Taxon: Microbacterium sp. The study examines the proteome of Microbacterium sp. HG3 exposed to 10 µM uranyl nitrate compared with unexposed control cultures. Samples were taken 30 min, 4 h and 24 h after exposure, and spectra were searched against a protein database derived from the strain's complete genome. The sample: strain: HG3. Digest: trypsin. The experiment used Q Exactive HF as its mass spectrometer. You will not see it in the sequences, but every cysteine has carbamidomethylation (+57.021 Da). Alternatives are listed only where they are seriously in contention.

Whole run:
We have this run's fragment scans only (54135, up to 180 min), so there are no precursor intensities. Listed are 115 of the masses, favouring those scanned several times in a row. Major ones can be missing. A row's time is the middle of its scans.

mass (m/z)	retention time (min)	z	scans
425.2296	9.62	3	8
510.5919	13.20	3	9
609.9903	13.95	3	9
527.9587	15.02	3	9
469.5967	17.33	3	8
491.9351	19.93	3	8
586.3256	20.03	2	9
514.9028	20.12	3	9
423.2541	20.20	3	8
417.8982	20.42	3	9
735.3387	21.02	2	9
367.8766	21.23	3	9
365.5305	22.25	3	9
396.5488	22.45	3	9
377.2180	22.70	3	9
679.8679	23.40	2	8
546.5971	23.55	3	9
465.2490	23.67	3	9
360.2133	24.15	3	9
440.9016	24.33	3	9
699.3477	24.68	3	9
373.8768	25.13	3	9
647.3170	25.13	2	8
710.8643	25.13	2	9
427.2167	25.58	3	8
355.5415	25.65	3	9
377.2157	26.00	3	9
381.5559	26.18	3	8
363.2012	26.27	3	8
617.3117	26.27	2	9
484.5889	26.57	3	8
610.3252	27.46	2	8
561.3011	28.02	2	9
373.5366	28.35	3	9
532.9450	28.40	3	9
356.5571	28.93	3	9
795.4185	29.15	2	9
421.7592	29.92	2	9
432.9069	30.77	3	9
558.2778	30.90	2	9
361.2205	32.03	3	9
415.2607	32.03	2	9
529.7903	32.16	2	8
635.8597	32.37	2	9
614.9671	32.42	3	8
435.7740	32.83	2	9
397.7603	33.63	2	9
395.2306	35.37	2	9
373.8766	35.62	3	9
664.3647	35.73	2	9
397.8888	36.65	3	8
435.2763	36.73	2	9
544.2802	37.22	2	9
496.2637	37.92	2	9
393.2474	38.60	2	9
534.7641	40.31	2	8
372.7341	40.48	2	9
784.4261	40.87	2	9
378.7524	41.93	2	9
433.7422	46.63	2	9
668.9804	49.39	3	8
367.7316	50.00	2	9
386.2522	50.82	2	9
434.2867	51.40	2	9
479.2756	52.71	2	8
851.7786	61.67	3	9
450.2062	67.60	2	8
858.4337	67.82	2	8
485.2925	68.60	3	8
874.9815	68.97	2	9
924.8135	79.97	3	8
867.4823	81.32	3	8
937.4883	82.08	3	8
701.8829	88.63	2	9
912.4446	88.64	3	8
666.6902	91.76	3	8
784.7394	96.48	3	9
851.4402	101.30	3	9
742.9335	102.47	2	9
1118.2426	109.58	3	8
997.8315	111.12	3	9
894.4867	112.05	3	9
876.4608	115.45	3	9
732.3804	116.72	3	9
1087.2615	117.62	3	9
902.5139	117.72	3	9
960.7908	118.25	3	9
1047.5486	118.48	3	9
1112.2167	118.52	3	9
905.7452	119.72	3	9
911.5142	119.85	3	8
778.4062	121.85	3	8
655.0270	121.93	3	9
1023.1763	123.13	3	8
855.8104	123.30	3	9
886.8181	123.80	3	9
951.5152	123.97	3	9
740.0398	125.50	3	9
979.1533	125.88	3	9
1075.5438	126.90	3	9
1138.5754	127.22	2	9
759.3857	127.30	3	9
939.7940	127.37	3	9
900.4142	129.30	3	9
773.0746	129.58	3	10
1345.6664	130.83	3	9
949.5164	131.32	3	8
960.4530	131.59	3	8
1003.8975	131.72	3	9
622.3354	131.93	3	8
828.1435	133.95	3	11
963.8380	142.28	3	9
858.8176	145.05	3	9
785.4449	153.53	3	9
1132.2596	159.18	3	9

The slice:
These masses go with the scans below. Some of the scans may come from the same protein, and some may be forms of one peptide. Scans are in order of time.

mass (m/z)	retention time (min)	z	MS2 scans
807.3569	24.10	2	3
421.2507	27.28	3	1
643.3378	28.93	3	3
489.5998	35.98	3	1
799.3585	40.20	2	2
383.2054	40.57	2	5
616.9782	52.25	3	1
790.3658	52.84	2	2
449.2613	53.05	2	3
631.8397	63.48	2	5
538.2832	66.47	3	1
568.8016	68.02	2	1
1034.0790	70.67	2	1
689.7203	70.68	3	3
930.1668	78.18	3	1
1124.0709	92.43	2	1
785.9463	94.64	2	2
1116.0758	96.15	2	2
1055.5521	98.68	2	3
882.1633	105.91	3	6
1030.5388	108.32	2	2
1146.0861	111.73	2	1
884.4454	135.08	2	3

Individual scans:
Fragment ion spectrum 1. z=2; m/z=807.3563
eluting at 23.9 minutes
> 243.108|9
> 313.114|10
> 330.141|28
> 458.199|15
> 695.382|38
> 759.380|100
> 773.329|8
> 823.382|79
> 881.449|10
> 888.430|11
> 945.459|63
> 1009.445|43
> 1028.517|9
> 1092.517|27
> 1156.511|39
Fragment ions: 823.382 = y_7 | 1009.445 = y_9 | 1156.511 = y_10 | 330.141 = b_4 | 458.199 = b_5 | 759.380 = y_7-CH4SO | 1092.517 = y_10-CH4SO | 313.114 = b_4-NH3 | 243.108 = internal NQ
Top candidate: AGSNQFGEPASVM[Oxidation]M[Oxidation]R (prob. 0.90)

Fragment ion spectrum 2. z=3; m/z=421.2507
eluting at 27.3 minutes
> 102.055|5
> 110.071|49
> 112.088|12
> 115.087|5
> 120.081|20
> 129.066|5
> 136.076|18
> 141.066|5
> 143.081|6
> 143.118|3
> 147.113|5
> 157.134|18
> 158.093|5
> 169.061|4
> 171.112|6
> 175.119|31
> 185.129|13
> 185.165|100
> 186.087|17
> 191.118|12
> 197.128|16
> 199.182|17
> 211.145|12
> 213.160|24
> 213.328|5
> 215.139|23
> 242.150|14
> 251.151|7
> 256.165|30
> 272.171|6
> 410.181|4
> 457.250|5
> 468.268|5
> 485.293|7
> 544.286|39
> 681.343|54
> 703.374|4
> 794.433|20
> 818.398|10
Fragment ions: 175.119 = y_1 | 272.171 = y_2 | 457.250 = y_4 | 544.286 = y_5 | 681.343 = y_6 | 794.433 = y_7 | 213.160 = b_2 | 158.093 = y_1-NH3 | 185.165 = a_2 | 115.087 = internal AA-CO | 143.081 = internal AA | 143.118 = internal VA-CO | 157.134 = internal AL-CO | 171.112 = internal VA | 185.129 = internal AL | 186.087 = internal NA | 242.150 = internal VAA | 251.151 = internal LH | 256.165 = internal AAL | 410.181 = internal HSNA | 110.071 = H immonium | 112.088 = R-NH3 immonium
Top candidate: IVAALLHSNAPR (prob. 0.99)

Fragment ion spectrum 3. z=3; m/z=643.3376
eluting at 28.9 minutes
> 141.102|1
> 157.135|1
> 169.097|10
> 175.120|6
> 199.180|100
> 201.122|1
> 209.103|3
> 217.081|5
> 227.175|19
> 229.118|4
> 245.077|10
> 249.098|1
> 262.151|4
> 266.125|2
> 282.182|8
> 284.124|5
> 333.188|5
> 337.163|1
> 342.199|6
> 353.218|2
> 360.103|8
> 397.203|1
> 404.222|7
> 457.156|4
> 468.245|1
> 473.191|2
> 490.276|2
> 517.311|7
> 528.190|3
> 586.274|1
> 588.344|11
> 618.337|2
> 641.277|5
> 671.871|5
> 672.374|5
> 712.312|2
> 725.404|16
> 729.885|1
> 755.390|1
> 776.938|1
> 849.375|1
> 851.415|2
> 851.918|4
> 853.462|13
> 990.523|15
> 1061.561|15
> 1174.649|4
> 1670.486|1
Fragment ions: 175.120 = y_1 | 262.151 = y_2 | 333.188 = y_3 | 404.222 = y_4 | 517.311 = y_5 | 588.344 = y_6 | 725.404 = y_7 | 853.462 = y_8 | 990.523 = y_9 | 1061.561 = y_10 | 1174.649 = y_11 | 671.871 = y_13++ | 851.415 = y_16++ | 227.175 = b_2 | 342.199 = b_3 | 586.274 = b_5 | 199.180 = a_2 | 141.102 = internal PA-CO | 169.097 = internal PA | 201.122 = internal ID-CO | 209.103 = internal AH | 217.081 = internal DE-CO | 229.118 = internal ID | 245.077 = internal DE | 266.125 = internal HQ | 282.182 = internal PAL | 284.124 = internal DPA | 337.163 = internal AHQ | 353.218 = internal PALA | 360.103 = internal DED | 457.156 = internal DEDP | 473.191 = internal IDED | 490.276 = internal PALAH | 618.337 = internal PALAHQ | 672.374 = y_13++ isotope
Top candidate: LIDEDPALAHQHALAASR (prob. 0.99)

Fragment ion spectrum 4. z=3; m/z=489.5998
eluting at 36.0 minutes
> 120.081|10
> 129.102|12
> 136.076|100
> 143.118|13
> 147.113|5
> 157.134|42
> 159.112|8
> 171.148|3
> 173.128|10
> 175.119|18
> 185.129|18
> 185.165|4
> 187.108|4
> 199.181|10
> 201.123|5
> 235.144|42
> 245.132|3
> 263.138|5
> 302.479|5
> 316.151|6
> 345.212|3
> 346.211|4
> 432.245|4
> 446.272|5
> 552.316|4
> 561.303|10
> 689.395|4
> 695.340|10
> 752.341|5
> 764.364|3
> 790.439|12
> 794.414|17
Fragment ions: 175.119 = y_1 | 446.272 = y_4 | 561.303 = y_5 | 689.395 = y_6 | 790.439 = y_7 | 263.138 = b_2 | 245.132 = b_2-H2O | 235.144 = a_2 | 173.128 = internal VT-CO | 201.123 = internal VT | 316.151 = internal VTD | 136.076 = Y immonium
Top candidate: YVVTDVTKDGTLR (prob. 0.99)

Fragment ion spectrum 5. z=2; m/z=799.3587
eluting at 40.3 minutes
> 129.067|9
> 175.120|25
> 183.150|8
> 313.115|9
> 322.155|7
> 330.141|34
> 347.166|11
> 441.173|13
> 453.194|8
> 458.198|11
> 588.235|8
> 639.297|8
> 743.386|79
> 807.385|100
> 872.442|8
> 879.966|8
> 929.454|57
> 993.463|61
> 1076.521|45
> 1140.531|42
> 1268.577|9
Against scan 1, the neutral mass is about 16.00 Da lighter. Shared peaks include scan 1's b_4 and b_5. Moved by the same mass: scan 1's y_7 to 807.385, y_9 to 993.463, y_10 to 1140.531.
Fragment ions: 175.120 = y_1 | 322.155 = y_2 | 453.194 = y_3 | 639.297 = y_5 | 807.385 = y_7 | 993.463 = y_9 | 1140.531 = y_10 | 1268.577 = y_11 | 129.067 = b_2 | 330.141 = b_4 | 458.198 = b_5 | 743.386 = y_7-CH4SO | 929.454 = y_9-CH4SO | 1076.521 = y_10-CH4SO | 313.115 = b_4-NH3 | 441.173 = b_5-NH3 | 588.235 = b_6-NH3
Top candidate: AGSNQFGEPASVMM[Oxidation]R (prob. 0.80) or AGSNQFGEPASVM[Oxidation]MR (prob. 0.15)

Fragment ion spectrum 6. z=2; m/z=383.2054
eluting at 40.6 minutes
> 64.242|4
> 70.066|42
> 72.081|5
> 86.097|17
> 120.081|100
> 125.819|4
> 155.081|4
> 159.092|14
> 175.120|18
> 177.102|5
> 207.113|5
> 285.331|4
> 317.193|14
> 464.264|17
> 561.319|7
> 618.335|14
Fragment ions: 175.120 = y_1 | 317.193 = y_3 | 464.264 = y_4 | 561.319 = y_5 | 618.335 = y_6 | 177.102 = a_2 | 155.081 = internal GP | 70.066 = P immonium | 120.081 = F immonium
Top candidate: FGPFAAR (prob. 0.99)

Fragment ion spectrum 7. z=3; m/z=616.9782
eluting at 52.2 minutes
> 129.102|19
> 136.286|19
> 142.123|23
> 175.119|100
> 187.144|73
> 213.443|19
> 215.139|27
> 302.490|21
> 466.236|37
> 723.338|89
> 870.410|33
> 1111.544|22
Fragment ions: 175.119 = y_1 | 466.236 = y_3 | 723.338 = y_6 | 870.410 = y_7 | 1111.544 = y_10 | 215.139 = b_2 | 187.144 = a_2
Top candidate: LTTADHVGLAFGAEYQR (prob. 0.90)

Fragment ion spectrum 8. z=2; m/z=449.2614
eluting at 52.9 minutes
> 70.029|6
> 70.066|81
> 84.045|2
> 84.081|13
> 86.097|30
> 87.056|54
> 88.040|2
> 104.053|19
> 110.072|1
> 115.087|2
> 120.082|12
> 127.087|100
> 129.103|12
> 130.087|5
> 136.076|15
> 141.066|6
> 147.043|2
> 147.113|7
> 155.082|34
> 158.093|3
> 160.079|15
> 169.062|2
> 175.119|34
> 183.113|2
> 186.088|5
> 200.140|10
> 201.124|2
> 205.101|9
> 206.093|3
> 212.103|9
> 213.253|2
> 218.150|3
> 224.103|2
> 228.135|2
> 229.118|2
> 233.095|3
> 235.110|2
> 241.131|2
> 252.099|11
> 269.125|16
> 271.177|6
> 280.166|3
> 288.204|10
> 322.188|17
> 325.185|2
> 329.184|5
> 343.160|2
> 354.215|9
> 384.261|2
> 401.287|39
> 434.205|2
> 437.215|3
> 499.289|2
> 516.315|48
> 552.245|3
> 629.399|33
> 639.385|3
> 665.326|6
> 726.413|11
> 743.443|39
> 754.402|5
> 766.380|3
Fragment ions: 175.119 = y_1 | 288.204 = y_2 | 401.287 = y_3 | 516.315 = y_4 | 629.399 = y_5 | 743.443 = y_6 | 155.082 = b_2 | 269.125 = b_3 | 158.093 = y_1-NH3 | 271.177 = y_2-NH3 | 384.261 = y_3-NH3 | 499.289 = y_4-NH3 | 726.413 = y_6-NH3 | 252.099 = b_3-NH3 | 127.087 = a_2 | 241.131 = a_3 | 200.140 = internal NL-CO | 201.124 = internal LD-CO | 212.103 = internal PN | 228.135 = internal NL | 229.118 = internal LD | 325.185 = internal PNL | 343.160 = internal NLD | 70.066 = P immonium | 86.097 = L/I immonium | 87.056 = N immonium | 88.040 = D immonium
Top candidate: GPNLDLLR (prob. 0.85) or GPNIDLLR (prob. 0.10)

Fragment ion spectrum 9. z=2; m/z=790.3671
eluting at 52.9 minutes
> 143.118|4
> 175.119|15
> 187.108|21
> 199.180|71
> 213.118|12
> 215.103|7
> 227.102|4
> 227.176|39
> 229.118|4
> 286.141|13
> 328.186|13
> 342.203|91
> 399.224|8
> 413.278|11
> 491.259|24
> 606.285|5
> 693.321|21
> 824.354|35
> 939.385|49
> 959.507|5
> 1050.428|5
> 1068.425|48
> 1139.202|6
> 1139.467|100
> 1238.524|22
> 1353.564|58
Fragment ions: 175.119 = y_1 | 491.259 = y_4 | 606.285 = y_5 | 693.321 = y_6 | 824.354 = y_7 | 939.385 = y_8 | 1068.425 = y_9 | 1139.467 = y_10 | 1238.524 = y_11 | 1353.564 = y_12 | 227.176 = b_2 | 342.203 = b_3 | 1050.428 = y_9-H2O | 199.180 = a_2 | 187.108 = internal DV-CO | 215.103 = internal DV | 229.118 = internal LD | 286.141 = internal DVA | 328.186 = internal LDV | 399.224 = internal LDVA
Top candidate: ILDVAEDMSDTQSR (prob. 0.98)

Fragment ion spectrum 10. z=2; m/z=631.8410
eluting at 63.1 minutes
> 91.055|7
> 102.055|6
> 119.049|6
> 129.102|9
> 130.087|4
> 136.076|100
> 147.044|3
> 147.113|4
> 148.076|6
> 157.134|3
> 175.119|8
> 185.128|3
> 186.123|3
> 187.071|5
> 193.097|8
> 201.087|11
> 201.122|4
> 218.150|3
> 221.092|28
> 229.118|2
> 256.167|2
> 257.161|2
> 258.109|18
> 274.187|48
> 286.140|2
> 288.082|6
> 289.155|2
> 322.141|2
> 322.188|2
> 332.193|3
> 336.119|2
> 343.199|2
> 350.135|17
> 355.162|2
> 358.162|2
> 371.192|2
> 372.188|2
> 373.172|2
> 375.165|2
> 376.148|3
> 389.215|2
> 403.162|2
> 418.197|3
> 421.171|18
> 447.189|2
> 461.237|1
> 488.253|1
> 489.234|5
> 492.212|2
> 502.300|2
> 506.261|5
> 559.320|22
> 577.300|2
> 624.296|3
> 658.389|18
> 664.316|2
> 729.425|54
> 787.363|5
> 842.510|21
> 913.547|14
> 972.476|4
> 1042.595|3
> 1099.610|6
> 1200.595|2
Fragment ions: 175.119 = y_1 | 274.187 = y_2 | 389.215 = y_3 | 502.300 = y_4 | 559.320 = y_5 | 658.389 = y_6 | 729.425 = y_7 | 842.510 = y_8 | 913.547 = y_9 | 1042.595 = y_10 | 1099.610 = y_11 | 221.092 = b_2 | 350.135 = b_3 | 421.171 = b_4 | 257.161 = y_2-NH3 | 372.188 = y_3-NH3 | 403.162 = b_4-H2O | 193.097 = a_2 | 322.141 = a_3 | 157.134 = internal AI-CO | 185.128 = internal AI | 187.071 = internal GE | 201.087 = internal EA | 201.122 = internal LD-CO | 229.118 = internal LD | 256.167 = internal AIA | 258.109 = internal GEA | 286.140 = internal GLD | 371.192 = internal GEAI | 102.055 = E immonium | 136.076 = Y immonium
Top candidate: YGEAIAVGLDVR (prob. 0.99)
Likely interfering peptide: YGDDIEDLGKYYENAK/3 at m/z 631.62, with 147.113 = y_1 | 218.150 = y_2 | 332.193 = y_3 | 336.119 = b_3 | 461.237 = y_4 | 624.296 = y_5 | 787.363 = y_6 | 972.476 = y_8 | 1200.595 = y_10

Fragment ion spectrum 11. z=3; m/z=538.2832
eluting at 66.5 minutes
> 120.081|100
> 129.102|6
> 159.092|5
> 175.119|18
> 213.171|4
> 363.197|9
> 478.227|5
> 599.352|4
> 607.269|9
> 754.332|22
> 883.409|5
Fragment ions: 175.119 = y_1 | 363.197 = y_3 | 478.227 = y_4 | 607.269 = y_5 | 754.332 = y_6 | 599.352 = b_6 | 120.081 = F immonium
Top candidate: GKTVVNLFFEDSTR (prob. 0.90)

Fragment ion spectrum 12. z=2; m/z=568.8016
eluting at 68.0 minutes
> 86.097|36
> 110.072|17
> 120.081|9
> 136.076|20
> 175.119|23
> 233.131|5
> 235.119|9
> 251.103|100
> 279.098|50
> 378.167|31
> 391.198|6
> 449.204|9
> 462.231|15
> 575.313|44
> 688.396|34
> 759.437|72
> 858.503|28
Fragment ions: 175.119 = y_1 | 391.198 = y_3 | 462.231 = y_4 | 575.313 = y_5 | 688.396 = y_6 | 759.437 = y_7 | 858.503 = y_8 | 279.098 = b_2 | 378.167 = b_3 | 449.204 = b_4 | 251.103 = a_2 | 86.097 = L/I immonium | 136.076 = Y immonium
Top candidate: DYVALLASER (prob. 0.99)

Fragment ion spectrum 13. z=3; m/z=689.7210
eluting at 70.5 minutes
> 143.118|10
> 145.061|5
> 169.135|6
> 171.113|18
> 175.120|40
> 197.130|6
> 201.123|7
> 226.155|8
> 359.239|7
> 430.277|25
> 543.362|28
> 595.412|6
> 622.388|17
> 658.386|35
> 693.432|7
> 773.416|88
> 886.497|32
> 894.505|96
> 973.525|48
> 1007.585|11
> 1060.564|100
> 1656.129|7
Fragment ions: 175.120 = y_1 | 359.239 = y_3 | 430.277 = y_4 | 543.362 = y_5 | 658.386 = y_6 | 773.416 = y_7 | 886.497 = y_8 | 973.525 = y_9 | 1060.564 = y_10 | 622.388 = b_6 | 693.432 = b_7 | 894.505 = b_10 | 1007.585 = b_11 | 171.113 = a_2 | 145.061 = internal SG | 169.135 = internal PV-CO | 197.130 = internal PV | 201.123 = internal IS | 226.155 = internal PK
Top candidate: TPKPVVASGGISSLDDIAALR (prob. 0.99)

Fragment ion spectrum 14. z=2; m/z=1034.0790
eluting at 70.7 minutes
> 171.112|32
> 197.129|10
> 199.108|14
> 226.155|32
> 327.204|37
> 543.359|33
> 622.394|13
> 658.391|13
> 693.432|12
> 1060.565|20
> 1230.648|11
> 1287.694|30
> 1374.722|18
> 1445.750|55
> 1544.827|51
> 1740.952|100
The same neutral mass as scan 13, at another charge and at about the same time. The peaks in common include that scan's b_6, b_7, y_5, y_6 and y_10.
Fragment ions: 543.359 = y_5 | 658.391 = y_6 | 1060.565 = y_10 | 1287.694 = y_13 | 1374.722 = y_14 | 1445.750 = y_15 | 1544.827 = y_16 | 1740.952 = y_18 | 199.108 = b_2 | 327.204 = b_3 | 622.394 = b_6 | 693.432 = b_7 | 171.112 = a_2 | 197.129 = internal PV | 226.155 = internal PK
Top candidate: TPKPVVASGGISSLDDIAALR (prob. 0.99)

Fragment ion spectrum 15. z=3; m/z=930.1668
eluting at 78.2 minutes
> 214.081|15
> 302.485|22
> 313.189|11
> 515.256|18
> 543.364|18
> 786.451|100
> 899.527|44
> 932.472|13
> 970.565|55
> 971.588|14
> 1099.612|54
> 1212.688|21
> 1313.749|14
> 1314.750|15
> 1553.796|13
Fragment ions: 543.364 = y_5 | 786.451 = y_8 | 899.527 = y_9 | 970.565 = y_10 | 1099.612 = y_11 | 1212.688 = y_12 | 1313.749 = y_13 | 932.472 = b_10 | 214.081 = b_3-H2O | 313.189 = internal AIGA | 1314.750 = y_13 isotope
Top candidate: GSSVSKGESLKDTAQTLEAIGADAVVVR (prob. 0.90)

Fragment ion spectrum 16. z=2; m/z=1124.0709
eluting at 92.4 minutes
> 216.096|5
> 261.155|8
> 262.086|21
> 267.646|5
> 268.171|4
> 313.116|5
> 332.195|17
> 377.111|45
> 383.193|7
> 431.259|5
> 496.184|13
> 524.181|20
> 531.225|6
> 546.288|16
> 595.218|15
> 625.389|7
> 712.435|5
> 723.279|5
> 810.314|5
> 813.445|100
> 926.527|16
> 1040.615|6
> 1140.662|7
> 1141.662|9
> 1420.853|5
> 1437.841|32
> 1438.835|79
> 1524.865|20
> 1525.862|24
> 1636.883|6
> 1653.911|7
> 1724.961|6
Fragment ions: 261.155 = y_3 | 332.195 = y_4 | 431.259 = y_5 | 546.288 = y_6 | 813.445 = y_9 | 926.527 = y_10 | 1140.662 = y_12 | 1437.841 = y_15 | 1524.865 = y_16 | 262.086 = b_2 | 377.111 = b_3 | 524.181 = b_4 | 595.218 = b_5 | 723.279 = b_6 | 810.314 = b_7 | 313.116 = b_3-CH4SO | 496.184 = a_4 | 216.096 = internal QS | 383.193 = internal PAVD | 625.389 = internal PSLTLL | 1141.662 = y_12 isotope | 1525.862 = y_16 isotope
Top candidate: M[Oxidation]NDFAQSPSLTLLPAVDVAGGK (prob. 0.99)

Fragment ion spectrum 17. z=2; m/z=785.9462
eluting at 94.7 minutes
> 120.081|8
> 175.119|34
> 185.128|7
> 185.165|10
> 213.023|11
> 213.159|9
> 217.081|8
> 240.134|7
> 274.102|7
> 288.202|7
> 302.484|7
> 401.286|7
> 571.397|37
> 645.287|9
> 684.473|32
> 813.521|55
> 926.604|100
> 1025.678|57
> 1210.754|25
Fragment ions: 175.119 = y_1 | 288.202 = y_2 | 401.286 = y_3 | 571.397 = y_5 | 684.473 = y_6 | 813.521 = y_7 | 926.604 = y_8 | 1025.678 = y_9 | 1210.754 = y_11 | 217.081 = b_2 | 274.102 = b_3 | 645.287 = b_7 | 185.165 = internal VI-CO | 213.159 = internal VI
Top candidate: TDGSGQVIEIGILLR (prob. 0.99)

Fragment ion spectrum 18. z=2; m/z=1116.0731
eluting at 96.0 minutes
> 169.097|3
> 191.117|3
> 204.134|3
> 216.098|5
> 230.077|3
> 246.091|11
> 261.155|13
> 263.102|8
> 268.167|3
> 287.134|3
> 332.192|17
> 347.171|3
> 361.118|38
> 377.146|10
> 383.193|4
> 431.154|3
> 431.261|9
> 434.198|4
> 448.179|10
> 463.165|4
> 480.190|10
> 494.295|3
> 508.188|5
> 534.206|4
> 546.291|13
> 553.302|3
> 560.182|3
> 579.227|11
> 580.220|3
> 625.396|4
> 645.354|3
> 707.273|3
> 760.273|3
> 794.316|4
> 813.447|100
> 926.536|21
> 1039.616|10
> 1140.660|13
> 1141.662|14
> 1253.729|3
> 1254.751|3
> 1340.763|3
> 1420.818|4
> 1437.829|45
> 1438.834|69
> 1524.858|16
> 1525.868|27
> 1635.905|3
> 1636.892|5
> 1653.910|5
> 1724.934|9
Relative to scan 16, this peptide measures about 16.00 Da lighter. Shared peaks include scan 16's y_4, y_5, y_6, y_9, y_10, y_12, y_15 and y_16. Moved by the same mass: scan 16's b_2 to 246.091, b_3 to 361.118, b_4 to 508.188, b_5 to 579.227, b_6 to 707.273.
Fragment ions: 204.134 = y_2 | 261.155 = y_3 | 332.192 = y_4 | 431.261 = y_5 | 546.291 = y_6 | 645.354 = y_7 | 813.447 = y_9 | 926.536 = y_10 | 1039.616 = y_11 | 1140.660 = y_12 | 1253.729 = y_13 | 1340.763 = y_14 | 1437.829 = y_15 | 1524.858 = y_16 | 246.091 = b_2 | 361.118 = b_3 | 508.188 = b_4 | 579.227 = b_5 | 707.273 = b_6 | 794.316 = b_7 | 1420.818 = y_15-NH3 | 1635.905 = y_17-NH3 | 480.190 = a_4 | 169.097 = internal PA | 216.098 = internal QS | 230.077 = internal ND | 263.102 = internal DF | 268.167 = internal PAV | 287.134 = internal AQS | 347.171 = internal FAQ | 377.146 = internal NDF | 383.193 = internal PAVD | 448.179 = internal NDFA | 625.396 = internal PSLTLL | 1141.662 = y_12 isotope | 1438.834 = y_15 isotope | 1525.868 = y_16 isotope
Top candidate: MNDFAQSPSLTLLPAVDVAGGK (prob. 0.99)

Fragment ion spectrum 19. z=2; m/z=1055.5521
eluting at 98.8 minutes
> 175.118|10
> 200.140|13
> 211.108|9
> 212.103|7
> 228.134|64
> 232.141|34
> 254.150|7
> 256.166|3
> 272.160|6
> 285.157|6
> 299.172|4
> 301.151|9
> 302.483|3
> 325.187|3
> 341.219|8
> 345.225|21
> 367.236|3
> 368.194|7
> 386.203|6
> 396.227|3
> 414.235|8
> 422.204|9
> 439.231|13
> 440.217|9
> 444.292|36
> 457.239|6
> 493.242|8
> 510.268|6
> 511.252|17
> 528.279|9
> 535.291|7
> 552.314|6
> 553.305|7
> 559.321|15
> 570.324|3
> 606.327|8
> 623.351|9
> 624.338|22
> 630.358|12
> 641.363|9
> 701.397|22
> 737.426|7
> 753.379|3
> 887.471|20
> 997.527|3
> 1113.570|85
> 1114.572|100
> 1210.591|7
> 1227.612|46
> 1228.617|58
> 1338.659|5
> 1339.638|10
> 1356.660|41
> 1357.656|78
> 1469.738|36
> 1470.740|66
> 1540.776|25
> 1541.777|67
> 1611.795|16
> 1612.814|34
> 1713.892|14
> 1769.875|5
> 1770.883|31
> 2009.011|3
Fragment ions: 175.118 = y_1 | 232.141 = y_2 | 345.225 = y_3 | 444.292 = y_4 | 559.321 = y_5 | 630.358 = y_6 | 701.397 = y_7 | 887.471 = y_8 | 1113.570 = y_10 | 1227.612 = y_11 | 1356.660 = y_12 | 1469.738 = y_13 | 1540.776 = y_14 | 1769.875 = y_17 | 228.134 = b_2 | 341.219 = b_3 | 570.324 = b_6 | 641.363 = b_7 | 997.527 = b_10 | 1210.591 = y_11-NH3 | 1339.638 = y_12-NH3 | 211.108 = b_2-NH3 | 552.314 = b_6-H2O | 623.351 = b_7-H2O | 624.338 = b_7-NH3 | 737.426 = b_8-NH3 | 200.140 = a_2 | 212.103 = internal NP | 254.150 = internal LGT-H2O | 256.166 = internal AAL | 272.160 = internal LGT | 285.157 = internal NLG | 301.151 = internal GTAA | 386.203 = internal NLGT | 1114.572 = y_10 isotope | 1228.617 = y_11 isotope
Top candidate: INLGTAALENPEWAADVIGR (prob. 0.99)

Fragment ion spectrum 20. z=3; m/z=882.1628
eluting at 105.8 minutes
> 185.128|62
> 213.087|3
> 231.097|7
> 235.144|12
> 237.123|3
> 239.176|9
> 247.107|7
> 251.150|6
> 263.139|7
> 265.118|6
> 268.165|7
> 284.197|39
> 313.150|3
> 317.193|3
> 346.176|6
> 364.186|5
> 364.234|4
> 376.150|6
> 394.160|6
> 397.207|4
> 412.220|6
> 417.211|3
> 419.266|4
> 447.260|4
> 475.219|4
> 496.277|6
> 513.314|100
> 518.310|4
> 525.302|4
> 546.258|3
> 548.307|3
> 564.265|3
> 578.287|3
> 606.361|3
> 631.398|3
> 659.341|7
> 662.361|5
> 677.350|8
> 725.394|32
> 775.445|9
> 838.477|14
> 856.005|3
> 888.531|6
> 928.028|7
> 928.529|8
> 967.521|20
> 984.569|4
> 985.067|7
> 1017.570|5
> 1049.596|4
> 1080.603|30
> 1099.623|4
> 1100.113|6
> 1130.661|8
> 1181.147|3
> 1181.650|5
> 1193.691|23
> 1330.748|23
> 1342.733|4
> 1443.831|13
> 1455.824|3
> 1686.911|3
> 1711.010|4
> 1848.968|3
Fragment ions: 317.193 = y_3 | 513.314 = y_5 | 725.394 = y_7 | 838.477 = y_8 | 967.521 = y_9 | 1080.603 = y_10 | 1193.691 = y_11 | 1330.748 = y_12 | 1443.831 = y_13 | 856.005 = y_16++ | 928.028 = y_18++ | 984.569 = y_19++ | 1099.623 = y_21++ | 1181.147 = y_22++ | 185.128 = b_2 | 284.197 = b_3 | 447.260 = b_4 | 548.307 = b_5 | 677.350 = b_6 | 659.341 = b_6-H2O | 419.266 = a_4 | 213.087 = internal PD | 231.097 = internal TE | 235.144 = internal VY-CO | 237.123 = internal YT-CO | 247.107 = internal YT-H2O | 251.150 = internal LH | 263.139 = internal VY | 265.118 = internal YT | 268.165 = internal PAV | 313.150 = internal GSPA | 346.176 = internal VYT-H2O | 364.186 = internal VYT | 364.234 = internal LHL | 376.150 = internal YTE-H2O | 394.160 = internal YTE | 518.310 = internal PAVLH | 928.529 = y_18++ isotope | 985.067 = y_19++ isotope | 1181.650 = y_22++ isotope
Top candidate: AIVYTEIGSPAVLHLIEIPDPVAAR (prob. 0.99)

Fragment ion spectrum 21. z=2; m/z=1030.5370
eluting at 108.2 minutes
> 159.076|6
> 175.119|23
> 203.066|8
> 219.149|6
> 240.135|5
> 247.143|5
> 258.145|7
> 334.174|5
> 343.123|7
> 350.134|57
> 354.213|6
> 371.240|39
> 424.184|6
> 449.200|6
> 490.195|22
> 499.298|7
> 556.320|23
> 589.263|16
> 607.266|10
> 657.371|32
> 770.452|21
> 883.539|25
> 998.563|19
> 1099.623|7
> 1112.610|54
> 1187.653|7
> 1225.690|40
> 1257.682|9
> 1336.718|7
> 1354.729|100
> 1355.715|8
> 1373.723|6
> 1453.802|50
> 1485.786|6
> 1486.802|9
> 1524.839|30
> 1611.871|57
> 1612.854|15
Fragment ions: 175.119 = y_1 | 371.240 = y_3 | 499.298 = y_5 | 556.320 = y_6 | 657.371 = y_7 | 770.452 = y_8 | 883.539 = y_9 | 998.563 = y_10 | 1112.610 = y_11 | 1225.690 = y_12 | 1354.729 = y_13 | 1453.802 = y_14 | 1524.839 = y_15 | 1611.871 = y_16 | 203.066 = b_2 | 350.134 = b_3 | 449.200 = b_4 | 354.213 = y_3-NH3 | 1336.718 = y_13-H2O | 589.263 = b_6-H2O | 159.076 = internal SA | 219.149 = internal FV-CO | 240.135 = internal VSA-H2O | 247.143 = internal FV | 258.145 = internal VSA | 334.174 = internal FVS
Top candidate: SDFVSAVELNDLLTGGAPVR (prob. 0.99)

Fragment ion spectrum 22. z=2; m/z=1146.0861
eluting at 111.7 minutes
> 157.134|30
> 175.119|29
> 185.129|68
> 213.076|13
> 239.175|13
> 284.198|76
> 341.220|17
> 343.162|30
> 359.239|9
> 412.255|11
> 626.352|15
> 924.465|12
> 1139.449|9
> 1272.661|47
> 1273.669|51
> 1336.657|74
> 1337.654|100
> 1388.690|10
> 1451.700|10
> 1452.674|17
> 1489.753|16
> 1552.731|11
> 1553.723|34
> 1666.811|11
Fragment ions: 175.119 = y_1 | 359.239 = y_3 | 924.465 = y_8 | 1336.657 = y_12 | 1552.731 = y_14 | 185.129 = b_2 | 284.198 = b_3 | 626.352 = b_7 | 1272.661 = y_12-CH4SO | 157.134 = a_2 | 343.162 = internal VGAD | 1273.669 = y_12-CH4SO isotope | 1337.654 = y_12 isotope
Top candidate: ALVVGADLTDPESVAAM[Oxidation]FEAIR (prob. 0.90)

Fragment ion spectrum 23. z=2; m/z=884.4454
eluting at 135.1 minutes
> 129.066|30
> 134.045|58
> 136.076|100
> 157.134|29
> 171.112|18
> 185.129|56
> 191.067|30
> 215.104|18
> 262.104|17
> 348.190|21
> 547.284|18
Fragment ions: 134.045 = y_1 | 191.067 = y_2 | 262.104 = y_3 | 185.129 = b_2 | 348.190 = b_3 | 547.284 = b_6 | 157.134 = a_2 | 129.066 = internal AG | 171.112 = internal VA | 215.104 = internal DV | 136.076 = Y immonium
Top candidate: ALYAGAFTLAEALDVAGD (prob. 0.90)

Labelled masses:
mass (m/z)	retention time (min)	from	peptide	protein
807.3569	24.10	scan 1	AGSNQFGEPASVM[Oxidation]M[Oxidation]R	-
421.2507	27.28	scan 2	IVAALLHSNAPR	-
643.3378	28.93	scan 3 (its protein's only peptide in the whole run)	LIDEDPALAHQHALAASR	Uncharacterized protein (A0A147EUG3) (rests on one peptide)
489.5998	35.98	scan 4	YVVTDVTKDGTLR	hisA
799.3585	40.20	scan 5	AGSNQFGEPASVMM[Oxidation]R (site uncertain)	-
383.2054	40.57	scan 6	FGPFAAR	SAM-dependent methyltransferase (A0AAD3X1M5)
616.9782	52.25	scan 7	LTTADHVGLAFGAEYQR	-
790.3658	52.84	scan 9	ILDVAEDMSDTQSR	Aspartate carbamoyltransferase catalytic subunit (A0ACD4BAG2)
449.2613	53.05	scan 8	GPNLDLLR	a variant or close relative of hisA
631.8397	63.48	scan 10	YGEAIAVGLDVR	hisA
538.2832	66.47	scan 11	GKTVVNLFFEDSTR	Aspartate carbamoyltransferase catalytic subunit (A0ACD4BAG2)
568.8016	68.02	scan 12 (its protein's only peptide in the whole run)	DYVALLASER	ROK family protein (A0AAJ5VAZ8) (rests on one peptide)
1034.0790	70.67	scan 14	TPKPVVASGGISSLDDIAALR	hisA
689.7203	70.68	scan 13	TPKPVVASGGISSLDDIAALR	hisA
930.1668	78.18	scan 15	GSSVSKGESLKDTAQTLEAIGADAVVVR	Aspartate carbamoyltransferase catalytic subunit (A0ACD4BAG2)
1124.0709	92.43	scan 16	M[Oxidation]NDFAQSPSLTLLPAVDVAGGK	hisA
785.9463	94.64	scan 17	TDGSGQVIEIGILLR	-
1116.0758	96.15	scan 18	MNDFAQSPSLTLLPAVDVAGGK	hisA
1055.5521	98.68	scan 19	INLGTAALENPEWAADVIGR	hisA
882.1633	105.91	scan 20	AIVYTEIGSPAVLHLIEIPDPVAAR	-
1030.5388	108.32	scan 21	SDFVSAVELNDLLTGGAPVR	-
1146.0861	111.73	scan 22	ALVVGADLTDPESVAAM[Oxidation]FEAIR	-
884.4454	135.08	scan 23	ALYAGAFTLAEALDVAGD	hisA

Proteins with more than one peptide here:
- Scans 4, 8, 10, 13, 14, 16, 18, 19 and 23: 7 peptides of 1-(5-phosphoribosyl)-5-[(5-phosphoribosylamino)methylideneamino] imidazole-4-carboxamide isomerase (hisA, A0A4Y4B3E9, Microbacterium maritypicum) or of its close relatives.
- Scans 9, 11 and 15: 3 peptides of Aspartate carbamoyltransferase catalytic subunit (NMQ05_08820, A0ACD4BAG2, Microbacterium maritypicum). These scans cover residues 18-31, 41-54 and 77-104 of its 321 residues.